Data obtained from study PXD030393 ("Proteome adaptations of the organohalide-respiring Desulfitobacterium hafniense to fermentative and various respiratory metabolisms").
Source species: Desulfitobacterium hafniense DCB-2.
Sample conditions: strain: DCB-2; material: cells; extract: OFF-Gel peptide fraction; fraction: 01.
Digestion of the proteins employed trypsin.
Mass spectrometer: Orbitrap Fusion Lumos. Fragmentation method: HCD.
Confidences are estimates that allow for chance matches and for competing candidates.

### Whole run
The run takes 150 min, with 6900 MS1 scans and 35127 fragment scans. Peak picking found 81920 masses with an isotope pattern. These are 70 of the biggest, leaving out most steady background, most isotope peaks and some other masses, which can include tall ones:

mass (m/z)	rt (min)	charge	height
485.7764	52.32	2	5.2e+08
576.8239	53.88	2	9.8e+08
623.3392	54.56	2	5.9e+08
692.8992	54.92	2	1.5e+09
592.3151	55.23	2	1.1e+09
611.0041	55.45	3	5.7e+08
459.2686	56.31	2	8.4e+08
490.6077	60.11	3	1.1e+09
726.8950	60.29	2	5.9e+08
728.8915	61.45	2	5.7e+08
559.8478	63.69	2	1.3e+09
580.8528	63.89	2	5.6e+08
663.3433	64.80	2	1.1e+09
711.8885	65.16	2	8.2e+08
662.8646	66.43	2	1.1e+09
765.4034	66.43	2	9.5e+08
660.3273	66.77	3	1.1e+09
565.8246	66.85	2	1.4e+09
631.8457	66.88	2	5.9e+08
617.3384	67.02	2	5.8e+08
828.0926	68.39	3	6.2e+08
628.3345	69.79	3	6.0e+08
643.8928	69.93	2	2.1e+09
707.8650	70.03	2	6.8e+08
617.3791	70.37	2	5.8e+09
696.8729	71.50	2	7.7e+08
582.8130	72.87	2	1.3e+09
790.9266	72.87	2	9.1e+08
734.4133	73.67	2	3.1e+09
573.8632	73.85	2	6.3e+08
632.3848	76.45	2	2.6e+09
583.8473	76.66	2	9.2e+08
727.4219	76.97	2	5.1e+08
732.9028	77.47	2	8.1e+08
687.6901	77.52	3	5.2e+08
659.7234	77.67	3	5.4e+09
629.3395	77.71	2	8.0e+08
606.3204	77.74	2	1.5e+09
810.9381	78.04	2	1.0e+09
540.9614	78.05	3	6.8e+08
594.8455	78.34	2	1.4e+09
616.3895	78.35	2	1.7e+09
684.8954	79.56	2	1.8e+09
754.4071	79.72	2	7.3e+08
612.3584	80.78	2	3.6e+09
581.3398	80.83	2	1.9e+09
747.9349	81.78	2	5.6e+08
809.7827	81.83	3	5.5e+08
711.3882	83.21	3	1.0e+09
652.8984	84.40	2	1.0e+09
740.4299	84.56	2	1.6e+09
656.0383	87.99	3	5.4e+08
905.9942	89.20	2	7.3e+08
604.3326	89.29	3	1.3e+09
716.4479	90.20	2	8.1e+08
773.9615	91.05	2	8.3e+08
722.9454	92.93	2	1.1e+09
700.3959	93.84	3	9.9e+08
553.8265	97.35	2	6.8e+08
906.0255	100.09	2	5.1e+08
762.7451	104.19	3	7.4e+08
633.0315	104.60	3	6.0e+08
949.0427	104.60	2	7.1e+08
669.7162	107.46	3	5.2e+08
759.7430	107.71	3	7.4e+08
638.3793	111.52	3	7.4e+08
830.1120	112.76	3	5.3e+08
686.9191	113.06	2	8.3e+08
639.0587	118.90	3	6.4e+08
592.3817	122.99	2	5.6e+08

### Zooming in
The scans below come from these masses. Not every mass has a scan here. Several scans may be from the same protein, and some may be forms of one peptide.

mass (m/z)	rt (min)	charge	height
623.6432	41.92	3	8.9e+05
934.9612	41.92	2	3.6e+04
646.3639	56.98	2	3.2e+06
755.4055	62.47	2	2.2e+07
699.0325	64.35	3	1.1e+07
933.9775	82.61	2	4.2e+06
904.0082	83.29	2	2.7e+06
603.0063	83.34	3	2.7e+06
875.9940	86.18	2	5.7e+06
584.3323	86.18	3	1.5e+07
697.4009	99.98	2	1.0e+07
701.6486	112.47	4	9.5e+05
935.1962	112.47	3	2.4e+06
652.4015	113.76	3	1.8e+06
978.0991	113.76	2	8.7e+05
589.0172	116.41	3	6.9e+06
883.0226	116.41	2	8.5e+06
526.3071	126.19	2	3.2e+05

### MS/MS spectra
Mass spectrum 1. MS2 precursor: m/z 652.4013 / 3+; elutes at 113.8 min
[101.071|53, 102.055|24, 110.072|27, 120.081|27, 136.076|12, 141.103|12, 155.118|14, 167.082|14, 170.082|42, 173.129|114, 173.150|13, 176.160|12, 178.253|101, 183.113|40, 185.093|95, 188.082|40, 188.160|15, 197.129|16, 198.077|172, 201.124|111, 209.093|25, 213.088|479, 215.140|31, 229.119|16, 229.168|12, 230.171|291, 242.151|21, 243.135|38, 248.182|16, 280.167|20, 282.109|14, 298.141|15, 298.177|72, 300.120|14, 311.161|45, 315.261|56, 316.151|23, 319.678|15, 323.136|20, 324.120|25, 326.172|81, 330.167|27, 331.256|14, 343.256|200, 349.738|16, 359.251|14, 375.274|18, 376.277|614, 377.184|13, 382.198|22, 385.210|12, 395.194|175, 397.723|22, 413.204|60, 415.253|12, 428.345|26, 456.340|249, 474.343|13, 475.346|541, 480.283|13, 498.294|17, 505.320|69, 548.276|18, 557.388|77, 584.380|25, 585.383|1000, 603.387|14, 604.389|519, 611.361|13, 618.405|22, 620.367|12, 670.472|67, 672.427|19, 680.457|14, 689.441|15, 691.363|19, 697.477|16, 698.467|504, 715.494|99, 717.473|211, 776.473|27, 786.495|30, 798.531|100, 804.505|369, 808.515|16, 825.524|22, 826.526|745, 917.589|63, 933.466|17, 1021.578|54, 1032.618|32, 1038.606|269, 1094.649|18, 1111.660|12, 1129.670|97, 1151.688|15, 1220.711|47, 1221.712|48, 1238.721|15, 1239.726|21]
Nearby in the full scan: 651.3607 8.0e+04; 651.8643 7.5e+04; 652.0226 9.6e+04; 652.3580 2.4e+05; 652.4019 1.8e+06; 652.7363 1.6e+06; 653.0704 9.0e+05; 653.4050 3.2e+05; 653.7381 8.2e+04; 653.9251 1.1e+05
Best hit: (+229.16)-LIEIQPDISLEVK(+229.16) - high
Ions assigned: 101.07 [imm(Q)], 102.06 [imm(E)], 173.13 [internal IS-CO], 183.11 [internal IS-H2O], 185.09 [internal PD-CO], 201.12 [internal IS], 213.09 [internal PD], 215.14 [internal IE-CO], 229.12 [internal DI], 230.17 [whole tag], 242.15 [internal IQ], 243.14 [internal IE], 298.14 [internal DIS-H2O], 315.26 [a(1)], 316.15 [internal DIS], 326.17 [internal PDI], 330.17 [internal SLE], 343.26 [b(1)], 359.25 [y(1)-NH3], 376.28 [y(1)], 413.20 [internal PDIS], 428.35 [a(2)], 456.34 [b(2)], 475.35 [y(2)], 557.39 [a(3)], 585.38 [b(3)], 604.39 [y(3)], 620.37 [y(9)-H2O++], 670.47 [a(4)], 680.46 [b(4)-H2O], 698.47 [b(4)], 717.47 [y(4)], 786.50 [y(5)-H2O], 798.53 [a(5)], 804.51 [y(5)], 808.52 [b(5)-H2O], 826.53 [b(5)], 917.59 [y(6)], 1021.58 [b(7)-NH3], 1032.62 [y(7)], 1038.61 [b(7)], 1111.66 [y(8)-H2O], 1129.67 [y(8)], 1151.69 [b(8)], 1220.71 [b(9)-H2O], 1221.71 [b(9)-H2O iso1], 1238.72 [b(9)], 1239.73 [y(9)-H2O]

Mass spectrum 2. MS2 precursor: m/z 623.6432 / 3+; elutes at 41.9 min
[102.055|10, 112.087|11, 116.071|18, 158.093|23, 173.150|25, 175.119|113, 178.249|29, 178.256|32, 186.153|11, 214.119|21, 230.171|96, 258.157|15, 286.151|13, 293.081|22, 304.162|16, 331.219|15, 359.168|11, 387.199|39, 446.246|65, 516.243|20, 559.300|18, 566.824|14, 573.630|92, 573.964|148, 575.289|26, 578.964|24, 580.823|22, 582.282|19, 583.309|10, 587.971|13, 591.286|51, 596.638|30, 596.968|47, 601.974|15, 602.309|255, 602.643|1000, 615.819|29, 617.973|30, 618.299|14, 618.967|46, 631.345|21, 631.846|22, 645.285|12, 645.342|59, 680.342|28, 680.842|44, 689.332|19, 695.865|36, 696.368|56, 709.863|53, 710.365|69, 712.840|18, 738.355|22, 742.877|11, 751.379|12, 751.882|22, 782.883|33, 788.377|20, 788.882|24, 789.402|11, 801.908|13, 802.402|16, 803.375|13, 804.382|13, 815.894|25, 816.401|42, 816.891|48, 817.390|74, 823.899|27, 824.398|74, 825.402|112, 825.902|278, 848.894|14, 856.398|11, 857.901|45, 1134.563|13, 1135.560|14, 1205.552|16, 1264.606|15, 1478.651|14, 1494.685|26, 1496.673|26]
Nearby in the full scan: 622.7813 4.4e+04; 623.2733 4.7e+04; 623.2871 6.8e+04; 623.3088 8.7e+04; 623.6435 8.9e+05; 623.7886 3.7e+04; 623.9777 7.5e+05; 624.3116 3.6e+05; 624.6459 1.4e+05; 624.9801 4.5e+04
Best hit: (+229.16)-TDENNK(+229.16)EEM(+15.99)ER - fairly high
Ions assigned: 102.06 [imm(E)], 112.09 [imm(R-NH3)], 158.09 [y(1)-NH3], 175.12 [y(1)], 230.17 [whole tag], 286.15 [y(2)-H2O], 304.16 [y(2)], 331.22 [b(1)], 387.20 [y(3)-CH4SO], 446.25 [b(2)], 516.24 [y(4)-CH4SO], 575.29 [b(3)], 580.82 [b(6)++], 582.28 [y(7)-NH3++], 602.31 [prec-CH4SO+++], 645.29 [y(5)-CH4SO], 645.34 [b(7)++], 689.33 [b(4)], 709.86 [b(8)++], 710.37 [b(8)++ iso1], 803.38 [b(5)], 804.38 [b(5) iso1]

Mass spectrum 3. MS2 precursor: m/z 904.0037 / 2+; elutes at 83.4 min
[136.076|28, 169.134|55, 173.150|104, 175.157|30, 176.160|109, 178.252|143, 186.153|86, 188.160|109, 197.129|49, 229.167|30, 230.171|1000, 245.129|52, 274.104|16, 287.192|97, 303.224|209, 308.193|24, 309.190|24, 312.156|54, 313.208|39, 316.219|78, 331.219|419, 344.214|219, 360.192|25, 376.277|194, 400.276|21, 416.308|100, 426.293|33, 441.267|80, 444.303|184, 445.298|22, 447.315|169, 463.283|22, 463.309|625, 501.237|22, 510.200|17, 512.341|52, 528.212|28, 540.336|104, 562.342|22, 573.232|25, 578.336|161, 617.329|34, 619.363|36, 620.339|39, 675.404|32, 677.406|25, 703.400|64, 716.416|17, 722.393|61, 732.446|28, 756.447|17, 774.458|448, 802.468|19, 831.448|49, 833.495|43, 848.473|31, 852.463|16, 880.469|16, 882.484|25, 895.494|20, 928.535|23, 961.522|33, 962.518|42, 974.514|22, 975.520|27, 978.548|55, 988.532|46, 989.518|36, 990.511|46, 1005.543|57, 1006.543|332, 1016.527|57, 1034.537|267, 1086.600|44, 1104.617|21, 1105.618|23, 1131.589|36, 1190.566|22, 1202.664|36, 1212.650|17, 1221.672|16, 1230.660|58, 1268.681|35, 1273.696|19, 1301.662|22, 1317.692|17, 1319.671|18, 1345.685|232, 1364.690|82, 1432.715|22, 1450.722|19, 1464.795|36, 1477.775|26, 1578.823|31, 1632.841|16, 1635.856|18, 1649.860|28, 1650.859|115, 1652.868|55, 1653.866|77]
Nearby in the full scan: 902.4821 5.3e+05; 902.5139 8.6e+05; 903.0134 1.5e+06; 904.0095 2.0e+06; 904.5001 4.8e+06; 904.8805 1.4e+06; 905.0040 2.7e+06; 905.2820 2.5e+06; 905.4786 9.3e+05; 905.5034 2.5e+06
Best hit: (+229.16)-NPVYVGDTLGDAK(+229.16) - high
Ions assigned: 136.08 [imm(Y)], 230.17 [whole tag], 316.22 [a(1)], 344.21 [b(1)], 376.28 [y(1)], 441.27 [b(2)], 447.32 [y(2)], 512.34 [a(3)], 540.34 [b(3)], 562.34 [y(3)], 619.36 [y(4)], 675.40 [a(4)], 703.40 [b(4)], 732.45 [y(5)], 802.47 [b(5)], 833.50 [y(6)], 895.49 [prec-NH3++], 974.51 [b(7)], 975.52 [b(7) iso1], 1005.54 [y(8)], 1086.60 [y(9)-H2O], 1104.62 [y(9)], 1105.62 [y(9) iso1]

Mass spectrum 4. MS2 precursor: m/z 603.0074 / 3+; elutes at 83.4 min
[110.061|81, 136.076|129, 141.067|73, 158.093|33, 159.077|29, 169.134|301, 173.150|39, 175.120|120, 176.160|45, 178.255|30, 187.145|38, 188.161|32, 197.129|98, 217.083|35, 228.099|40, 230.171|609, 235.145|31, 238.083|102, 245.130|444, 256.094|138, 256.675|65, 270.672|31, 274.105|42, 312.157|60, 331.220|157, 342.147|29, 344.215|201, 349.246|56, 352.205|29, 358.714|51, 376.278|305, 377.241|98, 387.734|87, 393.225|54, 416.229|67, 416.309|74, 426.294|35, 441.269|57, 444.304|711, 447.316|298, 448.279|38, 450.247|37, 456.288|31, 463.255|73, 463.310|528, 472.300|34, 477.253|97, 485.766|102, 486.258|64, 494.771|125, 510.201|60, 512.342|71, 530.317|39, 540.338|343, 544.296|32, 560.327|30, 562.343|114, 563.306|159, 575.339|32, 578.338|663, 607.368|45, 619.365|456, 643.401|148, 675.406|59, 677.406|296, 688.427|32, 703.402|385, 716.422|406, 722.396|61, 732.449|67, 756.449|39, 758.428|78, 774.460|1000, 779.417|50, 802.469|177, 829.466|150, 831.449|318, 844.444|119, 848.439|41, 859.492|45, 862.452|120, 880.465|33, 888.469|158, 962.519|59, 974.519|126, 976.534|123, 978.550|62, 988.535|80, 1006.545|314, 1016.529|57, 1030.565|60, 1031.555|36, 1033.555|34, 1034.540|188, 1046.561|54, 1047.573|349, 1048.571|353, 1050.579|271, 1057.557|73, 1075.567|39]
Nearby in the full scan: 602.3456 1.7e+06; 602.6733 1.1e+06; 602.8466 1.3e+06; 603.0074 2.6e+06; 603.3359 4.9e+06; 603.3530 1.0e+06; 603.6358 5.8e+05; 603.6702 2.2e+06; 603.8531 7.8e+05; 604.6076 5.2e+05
Same neutral mass as scan 3, in a different charge state and at about the same time. The peaks in common include that scan's b(4), b(5), b(7), y(1), y(2), y(3), y(4) and y(5).
Best hit: (+229.16)-NPVYVGDTLGDAK(+229.16) - high
Ions assigned: 136.08 [imm(Y)], 230.17 [whole tag], 256.09 [internal GDT-H2O], 274.11 [internal GDT], 344.22 [b(1)], 376.28 [y(1)], 441.27 [b(2)], 447.32 [y(2)], 512.34 [a(3)], 540.34 [b(3)], 544.30 [y(9)-NH3++], 562.34 [y(3)], 619.37 [y(4)], 675.41 [a(4)], 703.40 [b(4)], 732.45 [y(5)], 802.47 [b(5)], 859.49 [b(6)], 974.52 [b(7)], 1047.57 [a(8)], 1048.57 [a(8) iso1], 1057.56 [b(8)-H2O], 1075.57 [b(8)]

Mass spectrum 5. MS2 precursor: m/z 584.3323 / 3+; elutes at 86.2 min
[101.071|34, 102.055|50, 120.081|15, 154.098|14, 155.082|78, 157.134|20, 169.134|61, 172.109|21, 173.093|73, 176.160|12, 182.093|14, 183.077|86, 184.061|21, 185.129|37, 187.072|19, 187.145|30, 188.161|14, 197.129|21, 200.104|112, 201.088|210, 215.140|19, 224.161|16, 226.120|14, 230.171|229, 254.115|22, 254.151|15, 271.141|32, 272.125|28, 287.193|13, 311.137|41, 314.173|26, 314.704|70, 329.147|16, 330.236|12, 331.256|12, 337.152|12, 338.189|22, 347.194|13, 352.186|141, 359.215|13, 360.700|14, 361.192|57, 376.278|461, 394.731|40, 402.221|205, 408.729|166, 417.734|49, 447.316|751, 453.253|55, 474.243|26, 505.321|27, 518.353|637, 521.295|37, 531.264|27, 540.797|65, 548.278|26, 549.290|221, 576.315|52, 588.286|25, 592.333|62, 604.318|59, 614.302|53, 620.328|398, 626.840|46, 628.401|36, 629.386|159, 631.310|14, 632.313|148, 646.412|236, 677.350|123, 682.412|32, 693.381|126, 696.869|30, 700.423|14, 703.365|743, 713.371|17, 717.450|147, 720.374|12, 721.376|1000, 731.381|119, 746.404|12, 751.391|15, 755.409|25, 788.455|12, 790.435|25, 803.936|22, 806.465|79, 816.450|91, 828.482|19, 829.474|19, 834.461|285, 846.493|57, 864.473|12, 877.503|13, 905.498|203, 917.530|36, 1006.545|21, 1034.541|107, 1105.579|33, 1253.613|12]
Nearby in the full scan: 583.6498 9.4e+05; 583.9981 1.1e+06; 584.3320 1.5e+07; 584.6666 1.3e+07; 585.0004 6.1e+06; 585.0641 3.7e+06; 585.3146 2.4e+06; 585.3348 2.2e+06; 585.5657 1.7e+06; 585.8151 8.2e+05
Best hit: (+229.16)-GDFATIAEAQAAK(+229.16) - high
Ions assigned: 101.07 [imm(Q)], 102.06 [imm(E)], 120.08 [imm(F)], 155.08 [internal AT-H2O], 157.13 [internal IA-CO], 172.11 [internal AQ-CO], 173.09 [internal AT], 183.08 [internal AE-H2O], 185.13 [internal IA], 187.15 [internal TI-CO], 197.13 [internal TI-H2O], 200.10 [internal AQ], 201.09 [internal AE], 215.14 [internal TI], 224.16 [y(2)++], 230.17 [whole tag], 254.12 [internal AEA-H2O], 271.14 [internal AQA], 272.13 [internal AEA], 287.19 [b(1)], 311.14 [internal EAQ-H2O], 314.17 [internal IAE], 329.15 [internal EAQ], 376.28 [y(1)], 402.22 [b(2)], 447.32 [y(2)], 518.35 [y(3)], 521.30 [a(3)], 549.29 [b(3)], 592.33 [a(4)], 620.33 [b(4)], 628.40 [y(4)-H2O], 629.39 [y(4)-NH3], 646.41 [y(4)], 693.38 [a(5)], 700.42 [y(5)-NH3], 703.37 [b(5)-H2O], 717.45 [y(5)], 721.38 [b(5)], 806.47 [a(6)], 816.45 [b(6)-H2O], 828.48 [y(6)-H2O], 829.47 [y(6)-NH3], 834.46 [b(6)], 846.49 [y(6)], 877.50 [a(7)], 905.50 [b(7)], 917.53 [y(7)], 1006.55 [a(8)], 1034.54 [b(8)], 1105.58 [b(9)]

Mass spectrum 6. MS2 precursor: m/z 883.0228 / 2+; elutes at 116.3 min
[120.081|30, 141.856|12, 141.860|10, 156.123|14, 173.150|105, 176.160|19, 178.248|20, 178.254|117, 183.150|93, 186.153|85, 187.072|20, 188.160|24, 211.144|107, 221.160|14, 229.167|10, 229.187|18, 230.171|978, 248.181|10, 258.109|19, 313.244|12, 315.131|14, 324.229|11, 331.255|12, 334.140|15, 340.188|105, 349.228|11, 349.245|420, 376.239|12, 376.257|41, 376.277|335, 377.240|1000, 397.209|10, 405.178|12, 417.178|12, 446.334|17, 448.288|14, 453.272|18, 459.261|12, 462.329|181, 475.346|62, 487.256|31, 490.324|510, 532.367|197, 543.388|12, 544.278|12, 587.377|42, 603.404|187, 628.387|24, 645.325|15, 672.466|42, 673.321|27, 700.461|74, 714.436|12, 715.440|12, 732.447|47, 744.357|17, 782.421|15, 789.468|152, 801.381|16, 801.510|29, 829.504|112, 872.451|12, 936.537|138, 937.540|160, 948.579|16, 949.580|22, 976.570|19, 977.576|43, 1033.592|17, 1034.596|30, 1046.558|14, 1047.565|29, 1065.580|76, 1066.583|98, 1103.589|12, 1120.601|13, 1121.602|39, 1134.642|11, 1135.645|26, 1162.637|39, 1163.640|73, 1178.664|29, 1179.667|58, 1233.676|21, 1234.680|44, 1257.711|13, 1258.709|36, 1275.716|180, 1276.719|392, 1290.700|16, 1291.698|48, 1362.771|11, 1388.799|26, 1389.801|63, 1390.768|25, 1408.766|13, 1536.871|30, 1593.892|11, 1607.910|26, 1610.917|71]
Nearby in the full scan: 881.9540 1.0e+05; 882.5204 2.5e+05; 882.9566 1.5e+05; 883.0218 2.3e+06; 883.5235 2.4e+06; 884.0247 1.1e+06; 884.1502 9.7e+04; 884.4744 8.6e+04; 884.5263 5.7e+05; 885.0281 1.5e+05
Best hit: (+229.16)-FLPLEFGEAGVK(+229.16) - high
Ions assigned: 120.08 [imm(F)], 183.15 [internal LP-CO], 187.07 [internal GE], 211.14 [internal LP], 230.17 [whole tag], 258.11 [internal GEA], 315.13 [internal GEAG], 324.23 [internal LPL], 334.14 [internal EFG], 340.19 [internal PLE], 349.25 [a(1)], 376.28 [y(1)], 377.24 [b(1)], 405.18 [internal FGEA], 453.27 [internal LPLE], 462.33 [a(2)], 475.35 [y(2)], 487.26 [internal PLEF], 490.32 [b(2)], 532.37 [y(3)], 544.28 [internal PLEFG], 587.38 [b(3)], 603.40 [y(4)], 672.47 [a(4)], 673.32 [internal PLEFGE], 700.46 [b(4)], 714.44 [y(5)-H2O], 732.45 [y(5)], 789.47 [y(6)], 801.51 [a(5)], 829.50 [b(5)], 936.54 [y(7)], 937.54 [y(7) iso1], 948.58 [a(6)], 976.57 [b(6)], 1033.59 [b(7)], 1047.57 [y(8)-H2O], 1065.58 [y(8)], 1066.58 [y(8) iso1], 1134.64 [a(8)], 1162.64 [b(8)], 1178.66 [y(9)], 1233.68 [b(9)], 1257.71 [y(10)-H2O], 1275.72 [y(10)], 1290.70 [b(10)], 1388.80 [y(11)]

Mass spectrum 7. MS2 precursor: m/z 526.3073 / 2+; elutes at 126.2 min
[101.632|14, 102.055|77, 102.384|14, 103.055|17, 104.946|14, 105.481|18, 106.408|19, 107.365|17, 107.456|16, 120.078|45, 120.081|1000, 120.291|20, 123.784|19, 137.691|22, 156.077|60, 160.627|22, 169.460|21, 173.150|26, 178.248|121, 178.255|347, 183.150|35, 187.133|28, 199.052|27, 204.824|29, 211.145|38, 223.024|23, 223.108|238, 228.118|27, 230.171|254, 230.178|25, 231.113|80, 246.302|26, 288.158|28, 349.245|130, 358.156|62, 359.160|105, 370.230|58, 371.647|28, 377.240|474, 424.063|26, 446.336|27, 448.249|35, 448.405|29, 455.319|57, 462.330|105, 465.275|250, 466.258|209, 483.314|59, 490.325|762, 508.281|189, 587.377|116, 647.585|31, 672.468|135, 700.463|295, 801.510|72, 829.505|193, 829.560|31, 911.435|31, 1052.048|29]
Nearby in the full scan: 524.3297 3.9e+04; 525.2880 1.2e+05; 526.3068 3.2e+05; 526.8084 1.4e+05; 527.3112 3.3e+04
Relative to scan 6, this peptide measures about 713.43 Da lighter. The peaks in common include that scan's b(1), b(2), b(3), b(4) and b(5). Moved by the same mass: scan 6's y(7) to 223.11 (y(2) here).
Best hit: (+229.16)-FLPLEFG - fairly high
Ions assigned: 102.06 [imm(E)], 120.08 [imm(F)], 183.15 [internal LP-CO], 211.15 [internal LP], 223.11 [y(2)], 230.17 [whole tag], 349.25 [a(1)], 377.24 [b(1)], 462.33 [a(2)], 490.33 [b(2)], 587.38 [b(3)], 672.47 [a(4)], 700.46 [b(4)], 801.51 [a(5)], 829.51 [b(5)]

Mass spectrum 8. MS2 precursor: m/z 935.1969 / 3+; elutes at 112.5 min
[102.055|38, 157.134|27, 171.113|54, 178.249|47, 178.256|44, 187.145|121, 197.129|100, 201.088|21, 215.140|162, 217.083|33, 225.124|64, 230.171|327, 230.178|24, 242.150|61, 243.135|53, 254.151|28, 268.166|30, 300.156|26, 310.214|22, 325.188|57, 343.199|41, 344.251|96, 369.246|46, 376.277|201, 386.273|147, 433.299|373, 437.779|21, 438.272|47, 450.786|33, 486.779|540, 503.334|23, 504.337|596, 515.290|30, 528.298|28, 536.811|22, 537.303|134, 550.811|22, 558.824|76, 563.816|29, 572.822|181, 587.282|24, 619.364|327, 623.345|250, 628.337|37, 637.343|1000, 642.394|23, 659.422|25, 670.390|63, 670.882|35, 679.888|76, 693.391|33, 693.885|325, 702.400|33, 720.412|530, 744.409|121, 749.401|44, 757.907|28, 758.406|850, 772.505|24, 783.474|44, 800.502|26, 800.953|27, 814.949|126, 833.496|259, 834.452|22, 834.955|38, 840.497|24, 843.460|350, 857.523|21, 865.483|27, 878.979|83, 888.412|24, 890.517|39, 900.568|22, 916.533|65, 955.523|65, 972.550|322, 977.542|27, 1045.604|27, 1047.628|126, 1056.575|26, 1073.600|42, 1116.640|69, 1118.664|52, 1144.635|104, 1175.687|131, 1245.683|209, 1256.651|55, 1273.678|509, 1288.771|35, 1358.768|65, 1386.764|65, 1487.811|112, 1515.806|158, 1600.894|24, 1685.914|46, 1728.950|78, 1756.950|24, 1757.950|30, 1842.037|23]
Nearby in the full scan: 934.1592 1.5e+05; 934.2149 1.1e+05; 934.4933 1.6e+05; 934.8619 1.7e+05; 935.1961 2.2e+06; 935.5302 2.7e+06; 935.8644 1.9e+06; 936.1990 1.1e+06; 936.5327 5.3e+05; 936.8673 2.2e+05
Best hit: (+229.16)-RPGFLGDTAEIELGAITLTDAGK(+229.16) - high
Ions assigned: 102.06 [imm(E)], 171.11 [internal LG], 187.15 [internal IT-CO], 197.13 [internal IT-H2O], 201.09 [internal AE], 215.14 [internal IT], 217.08 [internal DT], 225.12 [internal EI-H2O], 230.17 [whole tag], 242.15 [internal LGA], 243.14 [internal EI], 300.16 [internal ELG], 343.20 [internal GAIT], 376.28 [y(1)], 386.27 [b(1)], 433.30 [y(2)], 486.78 [b(7)++], 504.34 [y(3)], 528.30 [b(8)-H2O++], 537.30 [b(8)++], 563.82 [b(9)-H2O++], 572.82 [b(9)++], 587.28 [internal PGFLGD], 619.36 [y(4)], 628.34 [b(10)-H2O++], 637.34 [b(10)++], 670.39 [b(4)-NH3], 693.89 [b(11)++], 702.40 [y(5)-H2O], 720.41 [y(5)], 749.40 [b(12)-H2O++], 758.41 [b(12)++], 772.51 [a(5)], 783.47 [b(5)-NH3], 800.50 [b(5)], 814.95 [b(13)++], 833.50 [y(6)], 834.45 [b(14)-H2O++], 834.96 [b(14)-H2O++ iso1], 840.50 [b(6)-NH3], 843.46 [b(14)++], 857.52 [b(6)], 878.98 [b(15)++], 916.53 [y(7)-H2O], 955.52 [b(7)-NH3], 972.55 [b(7)], 1045.60 [a(8)], 1047.63 [y(8)], 1056.58 [b(8)-NH3], 1073.60 [b(8)], 1116.64 [a(9)], 1118.66 [y(9)], 1144.64 [b(9)], 1175.69 [y(10)], 1245.68 [a(10)], 1256.65 [b(10)-NH3], 1273.68 [b(10)], 1288.77 [y(11)], 1358.77 [a(11)], 1386.76 [b(11)], 1487.81 [a(12)], 1515.81 [b(12)], 1685.91 [b(14)], 1728.95 [a(15)], 1756.95 [b(15)], 1757.95 [b(15) iso1]

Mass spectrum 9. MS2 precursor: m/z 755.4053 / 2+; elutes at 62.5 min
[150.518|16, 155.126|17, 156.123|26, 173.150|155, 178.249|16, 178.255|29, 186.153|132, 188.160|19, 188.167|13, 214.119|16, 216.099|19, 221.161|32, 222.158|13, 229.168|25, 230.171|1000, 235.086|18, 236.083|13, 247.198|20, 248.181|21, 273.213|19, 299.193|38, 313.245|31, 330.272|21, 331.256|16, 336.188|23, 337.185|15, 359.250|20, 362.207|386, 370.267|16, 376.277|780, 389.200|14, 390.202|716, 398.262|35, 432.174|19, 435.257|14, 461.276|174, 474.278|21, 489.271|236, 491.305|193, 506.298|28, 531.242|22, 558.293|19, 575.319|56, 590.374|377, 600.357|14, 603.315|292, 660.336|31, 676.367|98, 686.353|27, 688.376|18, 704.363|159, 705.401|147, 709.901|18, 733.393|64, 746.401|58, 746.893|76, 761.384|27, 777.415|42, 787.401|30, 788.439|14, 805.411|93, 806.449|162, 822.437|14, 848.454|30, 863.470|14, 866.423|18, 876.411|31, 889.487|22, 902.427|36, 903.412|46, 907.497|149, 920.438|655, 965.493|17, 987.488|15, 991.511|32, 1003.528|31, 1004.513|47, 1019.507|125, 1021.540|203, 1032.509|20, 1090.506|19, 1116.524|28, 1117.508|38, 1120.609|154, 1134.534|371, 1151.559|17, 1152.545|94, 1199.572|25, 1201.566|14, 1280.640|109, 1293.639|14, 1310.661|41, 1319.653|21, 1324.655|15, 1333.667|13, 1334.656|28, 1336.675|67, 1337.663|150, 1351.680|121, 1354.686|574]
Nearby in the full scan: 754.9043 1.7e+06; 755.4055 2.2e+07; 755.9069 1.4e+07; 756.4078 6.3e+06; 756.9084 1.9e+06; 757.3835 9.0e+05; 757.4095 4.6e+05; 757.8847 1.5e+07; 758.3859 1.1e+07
Best hit: no confident match

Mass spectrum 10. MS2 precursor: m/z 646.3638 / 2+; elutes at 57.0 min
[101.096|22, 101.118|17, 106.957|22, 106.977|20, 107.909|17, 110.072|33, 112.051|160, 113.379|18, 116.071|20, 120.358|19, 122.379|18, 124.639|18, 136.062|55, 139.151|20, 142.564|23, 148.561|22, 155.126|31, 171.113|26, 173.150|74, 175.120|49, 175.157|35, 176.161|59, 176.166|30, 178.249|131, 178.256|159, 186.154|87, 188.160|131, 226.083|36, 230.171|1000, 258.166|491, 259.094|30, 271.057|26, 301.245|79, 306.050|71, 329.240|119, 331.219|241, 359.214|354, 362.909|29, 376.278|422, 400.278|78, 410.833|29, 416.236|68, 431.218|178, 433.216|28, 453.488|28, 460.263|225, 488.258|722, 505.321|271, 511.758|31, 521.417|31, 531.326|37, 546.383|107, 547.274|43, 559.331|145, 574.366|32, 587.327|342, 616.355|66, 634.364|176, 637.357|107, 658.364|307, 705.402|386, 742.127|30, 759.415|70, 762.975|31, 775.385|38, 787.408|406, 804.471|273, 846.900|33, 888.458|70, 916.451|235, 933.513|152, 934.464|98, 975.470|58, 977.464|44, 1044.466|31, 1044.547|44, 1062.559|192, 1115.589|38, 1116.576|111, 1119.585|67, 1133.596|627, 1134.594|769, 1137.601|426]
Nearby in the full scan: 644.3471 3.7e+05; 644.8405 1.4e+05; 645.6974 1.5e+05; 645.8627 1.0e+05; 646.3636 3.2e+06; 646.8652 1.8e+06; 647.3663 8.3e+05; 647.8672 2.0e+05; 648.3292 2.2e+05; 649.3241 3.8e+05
Best hit: (+229.16)-EEVAEEK(+229.16) - high
Ions assigned: 171.11 [internal VA], 230.17 [whole tag], 259.09 [internal EE], 331.22 [a(1)], 359.21 [b(1)], 376.28 [y(1)], 460.26 [a(2)], 488.26 [b(2)], 505.32 [y(2)], 559.33 [a(3)], 587.33 [b(3)], 616.36 [y(3)-H2O], 634.36 [y(3)], 637.36 [prec-H2O++], 658.36 [b(4)], 705.40 [y(4)], 759.42 [a(5)], 787.41 [b(5)], 804.47 [y(5)], 888.46 [a(6)], 916.45 [b(6)], 933.51 [y(6)]

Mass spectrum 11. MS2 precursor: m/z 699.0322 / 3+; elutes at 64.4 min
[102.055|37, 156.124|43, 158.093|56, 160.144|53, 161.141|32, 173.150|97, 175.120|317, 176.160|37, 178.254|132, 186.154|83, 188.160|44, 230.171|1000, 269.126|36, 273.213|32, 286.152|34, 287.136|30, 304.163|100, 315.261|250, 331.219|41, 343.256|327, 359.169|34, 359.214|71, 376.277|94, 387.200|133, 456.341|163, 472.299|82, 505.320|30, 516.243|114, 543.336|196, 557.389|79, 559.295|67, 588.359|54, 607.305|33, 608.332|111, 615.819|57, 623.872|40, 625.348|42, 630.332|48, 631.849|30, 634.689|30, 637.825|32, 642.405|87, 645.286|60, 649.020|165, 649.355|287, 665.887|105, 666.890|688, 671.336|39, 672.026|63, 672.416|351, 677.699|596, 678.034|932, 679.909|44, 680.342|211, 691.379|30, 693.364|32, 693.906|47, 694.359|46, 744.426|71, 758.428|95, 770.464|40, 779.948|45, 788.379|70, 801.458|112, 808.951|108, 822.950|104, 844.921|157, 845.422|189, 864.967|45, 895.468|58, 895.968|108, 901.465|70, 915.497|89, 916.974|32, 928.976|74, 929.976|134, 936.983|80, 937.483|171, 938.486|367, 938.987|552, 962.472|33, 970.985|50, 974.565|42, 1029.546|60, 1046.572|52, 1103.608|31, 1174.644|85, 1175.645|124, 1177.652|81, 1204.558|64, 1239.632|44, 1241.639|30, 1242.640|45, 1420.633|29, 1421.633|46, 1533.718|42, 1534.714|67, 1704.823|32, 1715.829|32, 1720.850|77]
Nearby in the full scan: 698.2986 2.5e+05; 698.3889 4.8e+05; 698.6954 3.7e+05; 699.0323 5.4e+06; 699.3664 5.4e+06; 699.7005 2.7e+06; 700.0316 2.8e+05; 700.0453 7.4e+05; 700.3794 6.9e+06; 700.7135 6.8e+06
Relative to scan 2, this peptide measures about 226.17 Da heavier. Shared peaks include scan 2's y(1) and y(2). Moved by the same mass: that scan's b(1) to 557.39 (b(3) here), b(2) to 672.42 (b(4) here), b(3) to 801.46 (b(5) here), b(4) to 915.50 (b(6) here), b(5) to 1029.55 (b(7) here).
Best hit: (+229.16)-ILTDENNK(+229.16)EEM(+15.99)ER - high
Ions assigned: 102.06 [imm(E)], 158.09 [y(1)-NH3], 175.12 [y(1)], 230.17 [whole tag], 286.15 [y(2)-H2O], 287.14 [y(2)-NH3], 304.16 [y(2)], 315.26 [a(1)], 343.26 [b(1)], 387.20 [y(3)-CH4SO], 456.34 [b(2)], 516.24 [y(4)-CH4SO], 557.39 [b(3)], 645.29 [y(5)-CH4SO], 672.42 [b(4)], 677.70 [prec-CH4SO+++], 678.03 [prec-CH4SO+++ iso1], 693.36 [prec-NH3+++], 693.91 [b(8)++], 758.43 [b(9)++], 801.46 [b(5)], 822.95 [b(10)++], 915.50 [b(6)], 1029.55 [b(7)]

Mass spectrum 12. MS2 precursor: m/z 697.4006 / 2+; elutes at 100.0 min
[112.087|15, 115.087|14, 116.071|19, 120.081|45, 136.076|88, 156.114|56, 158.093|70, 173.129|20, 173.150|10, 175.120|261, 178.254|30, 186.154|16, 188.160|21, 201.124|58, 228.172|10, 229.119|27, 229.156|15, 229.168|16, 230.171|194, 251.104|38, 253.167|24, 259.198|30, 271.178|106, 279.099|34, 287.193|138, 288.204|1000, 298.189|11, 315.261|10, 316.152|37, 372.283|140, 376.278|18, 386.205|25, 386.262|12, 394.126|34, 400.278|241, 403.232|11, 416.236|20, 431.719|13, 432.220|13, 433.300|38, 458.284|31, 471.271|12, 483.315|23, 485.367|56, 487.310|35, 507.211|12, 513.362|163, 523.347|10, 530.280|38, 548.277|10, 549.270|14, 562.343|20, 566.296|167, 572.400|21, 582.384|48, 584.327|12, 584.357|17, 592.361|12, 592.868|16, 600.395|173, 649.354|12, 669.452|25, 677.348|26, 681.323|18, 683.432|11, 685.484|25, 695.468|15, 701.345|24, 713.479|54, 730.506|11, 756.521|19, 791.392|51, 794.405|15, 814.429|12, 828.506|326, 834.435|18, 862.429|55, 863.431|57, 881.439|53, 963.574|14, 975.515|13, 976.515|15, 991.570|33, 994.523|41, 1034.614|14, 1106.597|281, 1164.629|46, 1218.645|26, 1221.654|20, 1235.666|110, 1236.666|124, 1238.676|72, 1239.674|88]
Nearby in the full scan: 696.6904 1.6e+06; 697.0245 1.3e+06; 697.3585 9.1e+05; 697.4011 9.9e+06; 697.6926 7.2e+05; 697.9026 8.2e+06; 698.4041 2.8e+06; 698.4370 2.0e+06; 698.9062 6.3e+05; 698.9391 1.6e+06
Best hit: (+229.16)-GLISLDYDLR - high
Ions assigned: 112.09 [imm(R-NH3)], 136.08 [imm(Y)], 158.09 [y(1)-NH3], 173.13 [internal IS-CO], 175.12 [y(1)], 201.12 [internal IS], 229.12 [internal LD], 230.17 [whole tag], 251.10 [internal DY-CO], 259.20 [a(1)], 271.18 [y(2)-NH3], 279.10 [internal DY], 287.19 [b(1)], 288.20 [y(2)], 316.15 [internal SLD], 372.28 [a(2)], 386.21 [y(3)-NH3], 394.13 [internal DYD], 400.28 [b(2)], 403.23 [y(3)], 432.22 [y(7)-H2O++], 485.37 [a(3)], 507.21 [internal LDYD], 513.36 [b(3)], 549.27 [y(4)-NH3], 566.30 [y(4)], 572.40 [a(4)], 582.38 [b(4)-H2O], 600.40 [b(4)], 681.32 [y(5)], 685.48 [a(5)], 695.47 [b(5)-H2O], 713.48 [b(5)], 794.41 [y(6)], 828.51 [b(6)], 863.43 [y(7)-H2O], 881.44 [y(7)], 963.57 [a(7)], 976.52 [y(8)-H2O], 991.57 [b(7)], 994.52 [y(8)], 1106.60 [b(8)]

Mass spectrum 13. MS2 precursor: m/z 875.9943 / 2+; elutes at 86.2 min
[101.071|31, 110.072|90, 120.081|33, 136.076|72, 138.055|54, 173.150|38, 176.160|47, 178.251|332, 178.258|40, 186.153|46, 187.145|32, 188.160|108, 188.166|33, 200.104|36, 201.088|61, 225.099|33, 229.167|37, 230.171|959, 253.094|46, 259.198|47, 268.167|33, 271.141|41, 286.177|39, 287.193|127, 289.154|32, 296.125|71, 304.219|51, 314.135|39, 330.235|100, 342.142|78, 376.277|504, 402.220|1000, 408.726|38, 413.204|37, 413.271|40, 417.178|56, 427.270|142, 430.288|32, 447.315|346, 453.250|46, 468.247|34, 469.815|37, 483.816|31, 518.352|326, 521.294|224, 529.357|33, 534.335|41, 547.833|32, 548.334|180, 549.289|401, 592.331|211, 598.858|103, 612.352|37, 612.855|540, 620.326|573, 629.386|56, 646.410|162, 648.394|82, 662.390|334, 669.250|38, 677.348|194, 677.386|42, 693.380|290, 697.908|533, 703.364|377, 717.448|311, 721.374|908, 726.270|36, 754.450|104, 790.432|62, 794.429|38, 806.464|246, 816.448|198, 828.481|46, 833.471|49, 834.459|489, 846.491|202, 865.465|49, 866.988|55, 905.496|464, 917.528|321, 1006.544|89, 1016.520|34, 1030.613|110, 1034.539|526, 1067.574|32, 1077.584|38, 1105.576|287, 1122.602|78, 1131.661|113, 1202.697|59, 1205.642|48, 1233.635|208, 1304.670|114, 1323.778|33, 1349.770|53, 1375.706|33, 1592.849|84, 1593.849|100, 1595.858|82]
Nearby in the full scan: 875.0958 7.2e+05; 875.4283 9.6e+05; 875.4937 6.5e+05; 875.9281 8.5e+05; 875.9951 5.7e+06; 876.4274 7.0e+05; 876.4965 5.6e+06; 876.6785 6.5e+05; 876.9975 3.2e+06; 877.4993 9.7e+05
Same neutral mass as scan 5, at another charge and at about the same time. Shared peaks include scan 5's b(9), y(1), y(2), y(3), y(4), y(5), y(6) and y(7).
Best hit: (+229.16)-GDFATIAEAQAAK(+229.16) - high
Ions assigned: 101.07 [imm(Q)], 120.08 [imm(F)], 200.10 [internal AQ], 201.09 [internal AE], 230.17 [whole tag], 259.20 [a(1)], 268.17 [internal ATI-H2O], 271.14 [internal AQA], 286.18 [internal ATI], 287.19 [b(1)], 376.28 [y(1)], 402.22 [b(2)], 430.29 [y(2)-NH3], 447.32 [y(2)], 518.35 [y(3)], 521.29 [a(3)], 549.29 [b(3)], 592.33 [a(4)], 620.33 [b(4)], 629.39 [y(4)-NH3], 646.41 [y(4)], 693.38 [a(5)], 703.36 [b(5)-H2O], 717.45 [y(5)], 721.37 [b(5)], 806.46 [a(6)], 816.45 [b(6)-H2O], 828.48 [y(6)-H2O], 834.46 [b(6)], 846.49 [y(6)], 866.99 [prec-H2O++], 905.50 [b(7)], 917.53 [y(7)], 1006.54 [a(8)], 1016.52 [b(8)-H2O], 1030.61 [y(8)], 1034.54 [b(8)], 1077.58 [a(9)], 1105.58 [b(9)], 1131.66 [y(9)], 1202.70 [y(10)], 1205.64 [a(10)], 1233.64 [b(10)], 1304.67 [b(11)], 1349.77 [y(11)], 1375.71 [b(12)]

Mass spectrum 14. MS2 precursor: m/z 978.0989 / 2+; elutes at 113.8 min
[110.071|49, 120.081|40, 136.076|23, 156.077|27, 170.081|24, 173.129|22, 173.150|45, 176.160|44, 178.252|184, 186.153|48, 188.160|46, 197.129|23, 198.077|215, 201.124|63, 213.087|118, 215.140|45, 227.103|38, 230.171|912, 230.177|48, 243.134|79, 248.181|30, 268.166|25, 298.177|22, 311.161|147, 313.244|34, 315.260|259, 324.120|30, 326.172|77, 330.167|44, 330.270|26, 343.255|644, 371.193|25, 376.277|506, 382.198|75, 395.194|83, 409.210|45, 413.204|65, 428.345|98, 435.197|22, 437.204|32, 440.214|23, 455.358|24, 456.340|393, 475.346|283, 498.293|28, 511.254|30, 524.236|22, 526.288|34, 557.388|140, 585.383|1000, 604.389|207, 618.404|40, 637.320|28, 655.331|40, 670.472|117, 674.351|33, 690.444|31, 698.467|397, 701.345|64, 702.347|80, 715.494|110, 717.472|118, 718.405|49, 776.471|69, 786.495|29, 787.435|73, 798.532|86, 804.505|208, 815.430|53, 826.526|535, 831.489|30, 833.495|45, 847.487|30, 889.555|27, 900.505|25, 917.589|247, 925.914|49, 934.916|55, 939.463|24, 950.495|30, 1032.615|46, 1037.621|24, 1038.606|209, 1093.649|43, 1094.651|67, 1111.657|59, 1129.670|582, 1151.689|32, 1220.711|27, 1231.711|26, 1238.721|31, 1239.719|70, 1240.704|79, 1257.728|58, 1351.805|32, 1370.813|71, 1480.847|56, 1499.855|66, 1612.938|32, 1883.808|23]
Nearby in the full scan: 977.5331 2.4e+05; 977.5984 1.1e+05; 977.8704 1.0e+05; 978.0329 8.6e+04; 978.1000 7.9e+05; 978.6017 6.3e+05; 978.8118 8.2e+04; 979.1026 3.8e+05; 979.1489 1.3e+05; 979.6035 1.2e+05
The same neutral mass as scan 1, in a different charge state and at about the same time. Recurring here: that scan's y(1), y(2), y(3), y(4), y(5), y(6), y(7) and y(8).
Best hit: (+229.16)-LIEIQPDISLEVK(+229.16) - high
Ions assigned: 173.13 [internal IS-CO], 201.12 [internal IS], 213.09 [internal PD], 215.14 [internal IE-CO], 230.17 [whole tag], 243.13 [internal IE], 315.26 [a(1)], 326.17 [internal PDI], 330.17 [internal SLE], 343.26 [b(1)], 371.19 [internal EIQ], 376.28 [y(1)], 413.20 [internal PDIS], 428.35 [a(2)], 456.34 [b(2)], 475.35 [y(2)], 526.29 [internal PDISL], 557.39 [a(3)], 585.38 [b(3)], 604.39 [y(3)], 655.33 [internal PDISLE], 670.47 [a(4)], 698.47 [b(4)], 717.47 [y(4)], 786.50 [y(5)-H2O], 798.53 [a(5)], 804.51 [y(5)], 826.53 [b(5)], 917.59 [y(6)], 1032.62 [y(7)], 1038.61 [b(7)], 1111.66 [y(8)-H2O], 1129.67 [y(8)], 1151.69 [b(8)], 1220.71 [b(9)-H2O], 1238.72 [b(9)], 1239.72 [y(9)-H2O], 1240.70 [y(9)-NH3], 1257.73 [y(9)], 1351.81 [b(10)], 1370.81 [y(10)], 1480.85 [b(11)], 1499.86 [y(11)], 1612.94 [y(12)]

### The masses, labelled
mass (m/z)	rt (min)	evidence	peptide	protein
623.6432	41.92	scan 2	(+229.16)-TDENNK(+229.16)EEM(+15.99)ER	FAD linked oxidase domain protein (B8FWM1)
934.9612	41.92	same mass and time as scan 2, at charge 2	(+229.16)-TDENNK(+229.16)EEM(+15.99)ER	FAD linked oxidase domain protein (B8FWM1)
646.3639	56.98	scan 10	(+229.16)-EEVAEEK(+229.16)	mscL
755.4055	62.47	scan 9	unknown	-
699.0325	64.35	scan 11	(+229.16)-ILTDENNK(+229.16)EEM(+15.99)ER	FAD linked oxidase domain protein (B8FWM1)
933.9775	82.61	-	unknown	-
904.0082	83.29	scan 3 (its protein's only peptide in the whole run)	(+229.16)-NPVYVGDTLGDAK(+229.16)	HAD-superfamily hydrolase, subfamily IA, variant 1 (B8FZR8) (rests on one peptide)
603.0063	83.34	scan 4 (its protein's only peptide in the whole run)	(+229.16)-NPVYVGDTLGDAK(+229.16)	HAD-superfamily hydrolase, subfamily IA, variant 1 (B8FZR8) (rests on one peptide)
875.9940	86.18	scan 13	(+229.16)-GDFATIAEAQAAK(+229.16)	mscL
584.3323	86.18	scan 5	(+229.16)-GDFATIAEAQAAK(+229.16)	mscL
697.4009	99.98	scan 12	(+229.16)-GLISLDYDLR	Uncharacterized protein (B8FW20)
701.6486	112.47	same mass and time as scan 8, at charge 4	(+229.16)-RPGFLGDTAEIELGAITLTDAGK(+229.16)	Uncharacterized protein (B8FW20)
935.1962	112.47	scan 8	(+229.16)-RPGFLGDTAEIELGAITLTDAGK(+229.16)	Uncharacterized protein (B8FW20)
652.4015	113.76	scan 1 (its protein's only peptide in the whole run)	(+229.16)-LIEIQPDISLEVK(+229.16)	DUF3137 domain-containing protein (B8FVV5) (rests on one peptide)
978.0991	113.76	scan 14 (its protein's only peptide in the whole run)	(+229.16)-LIEIQPDISLEVK(+229.16)	DUF3137 domain-containing protein (B8FVV5) (rests on one peptide)
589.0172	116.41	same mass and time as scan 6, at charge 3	(+229.16)-FLPLEFGEAGVK(+229.16)	FAD linked oxidase domain protein (B8FWM1)
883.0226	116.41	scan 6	(+229.16)-FLPLEFGEAGVK(+229.16)	FAD linked oxidase domain protein (B8FWM1)
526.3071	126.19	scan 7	(+229.16)-FLPLEFG	FAD linked oxidase domain protein (B8FWM1)

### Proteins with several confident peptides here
- Scans 2, 6, 7 and 11: 4 peptides of FAD linked oxidase domain protein (Dhaf_4518, B8FWM1). These scans cover residues 383-395 and 427-438 of its 462 residues.
- Scans 5, 10 and 13: 2 peptides of Large-conductance mechanosensitive channel (mscL, B8FTI4). These scans cover residues 62-74 and 115-121 of its 150 residues.
- Scans 8 and 12: 2 peptides of Uncharacterized protein (Dhaf_0742, B8FW20). These scans cover residues 116-125 and 153-175 of its 182 residues.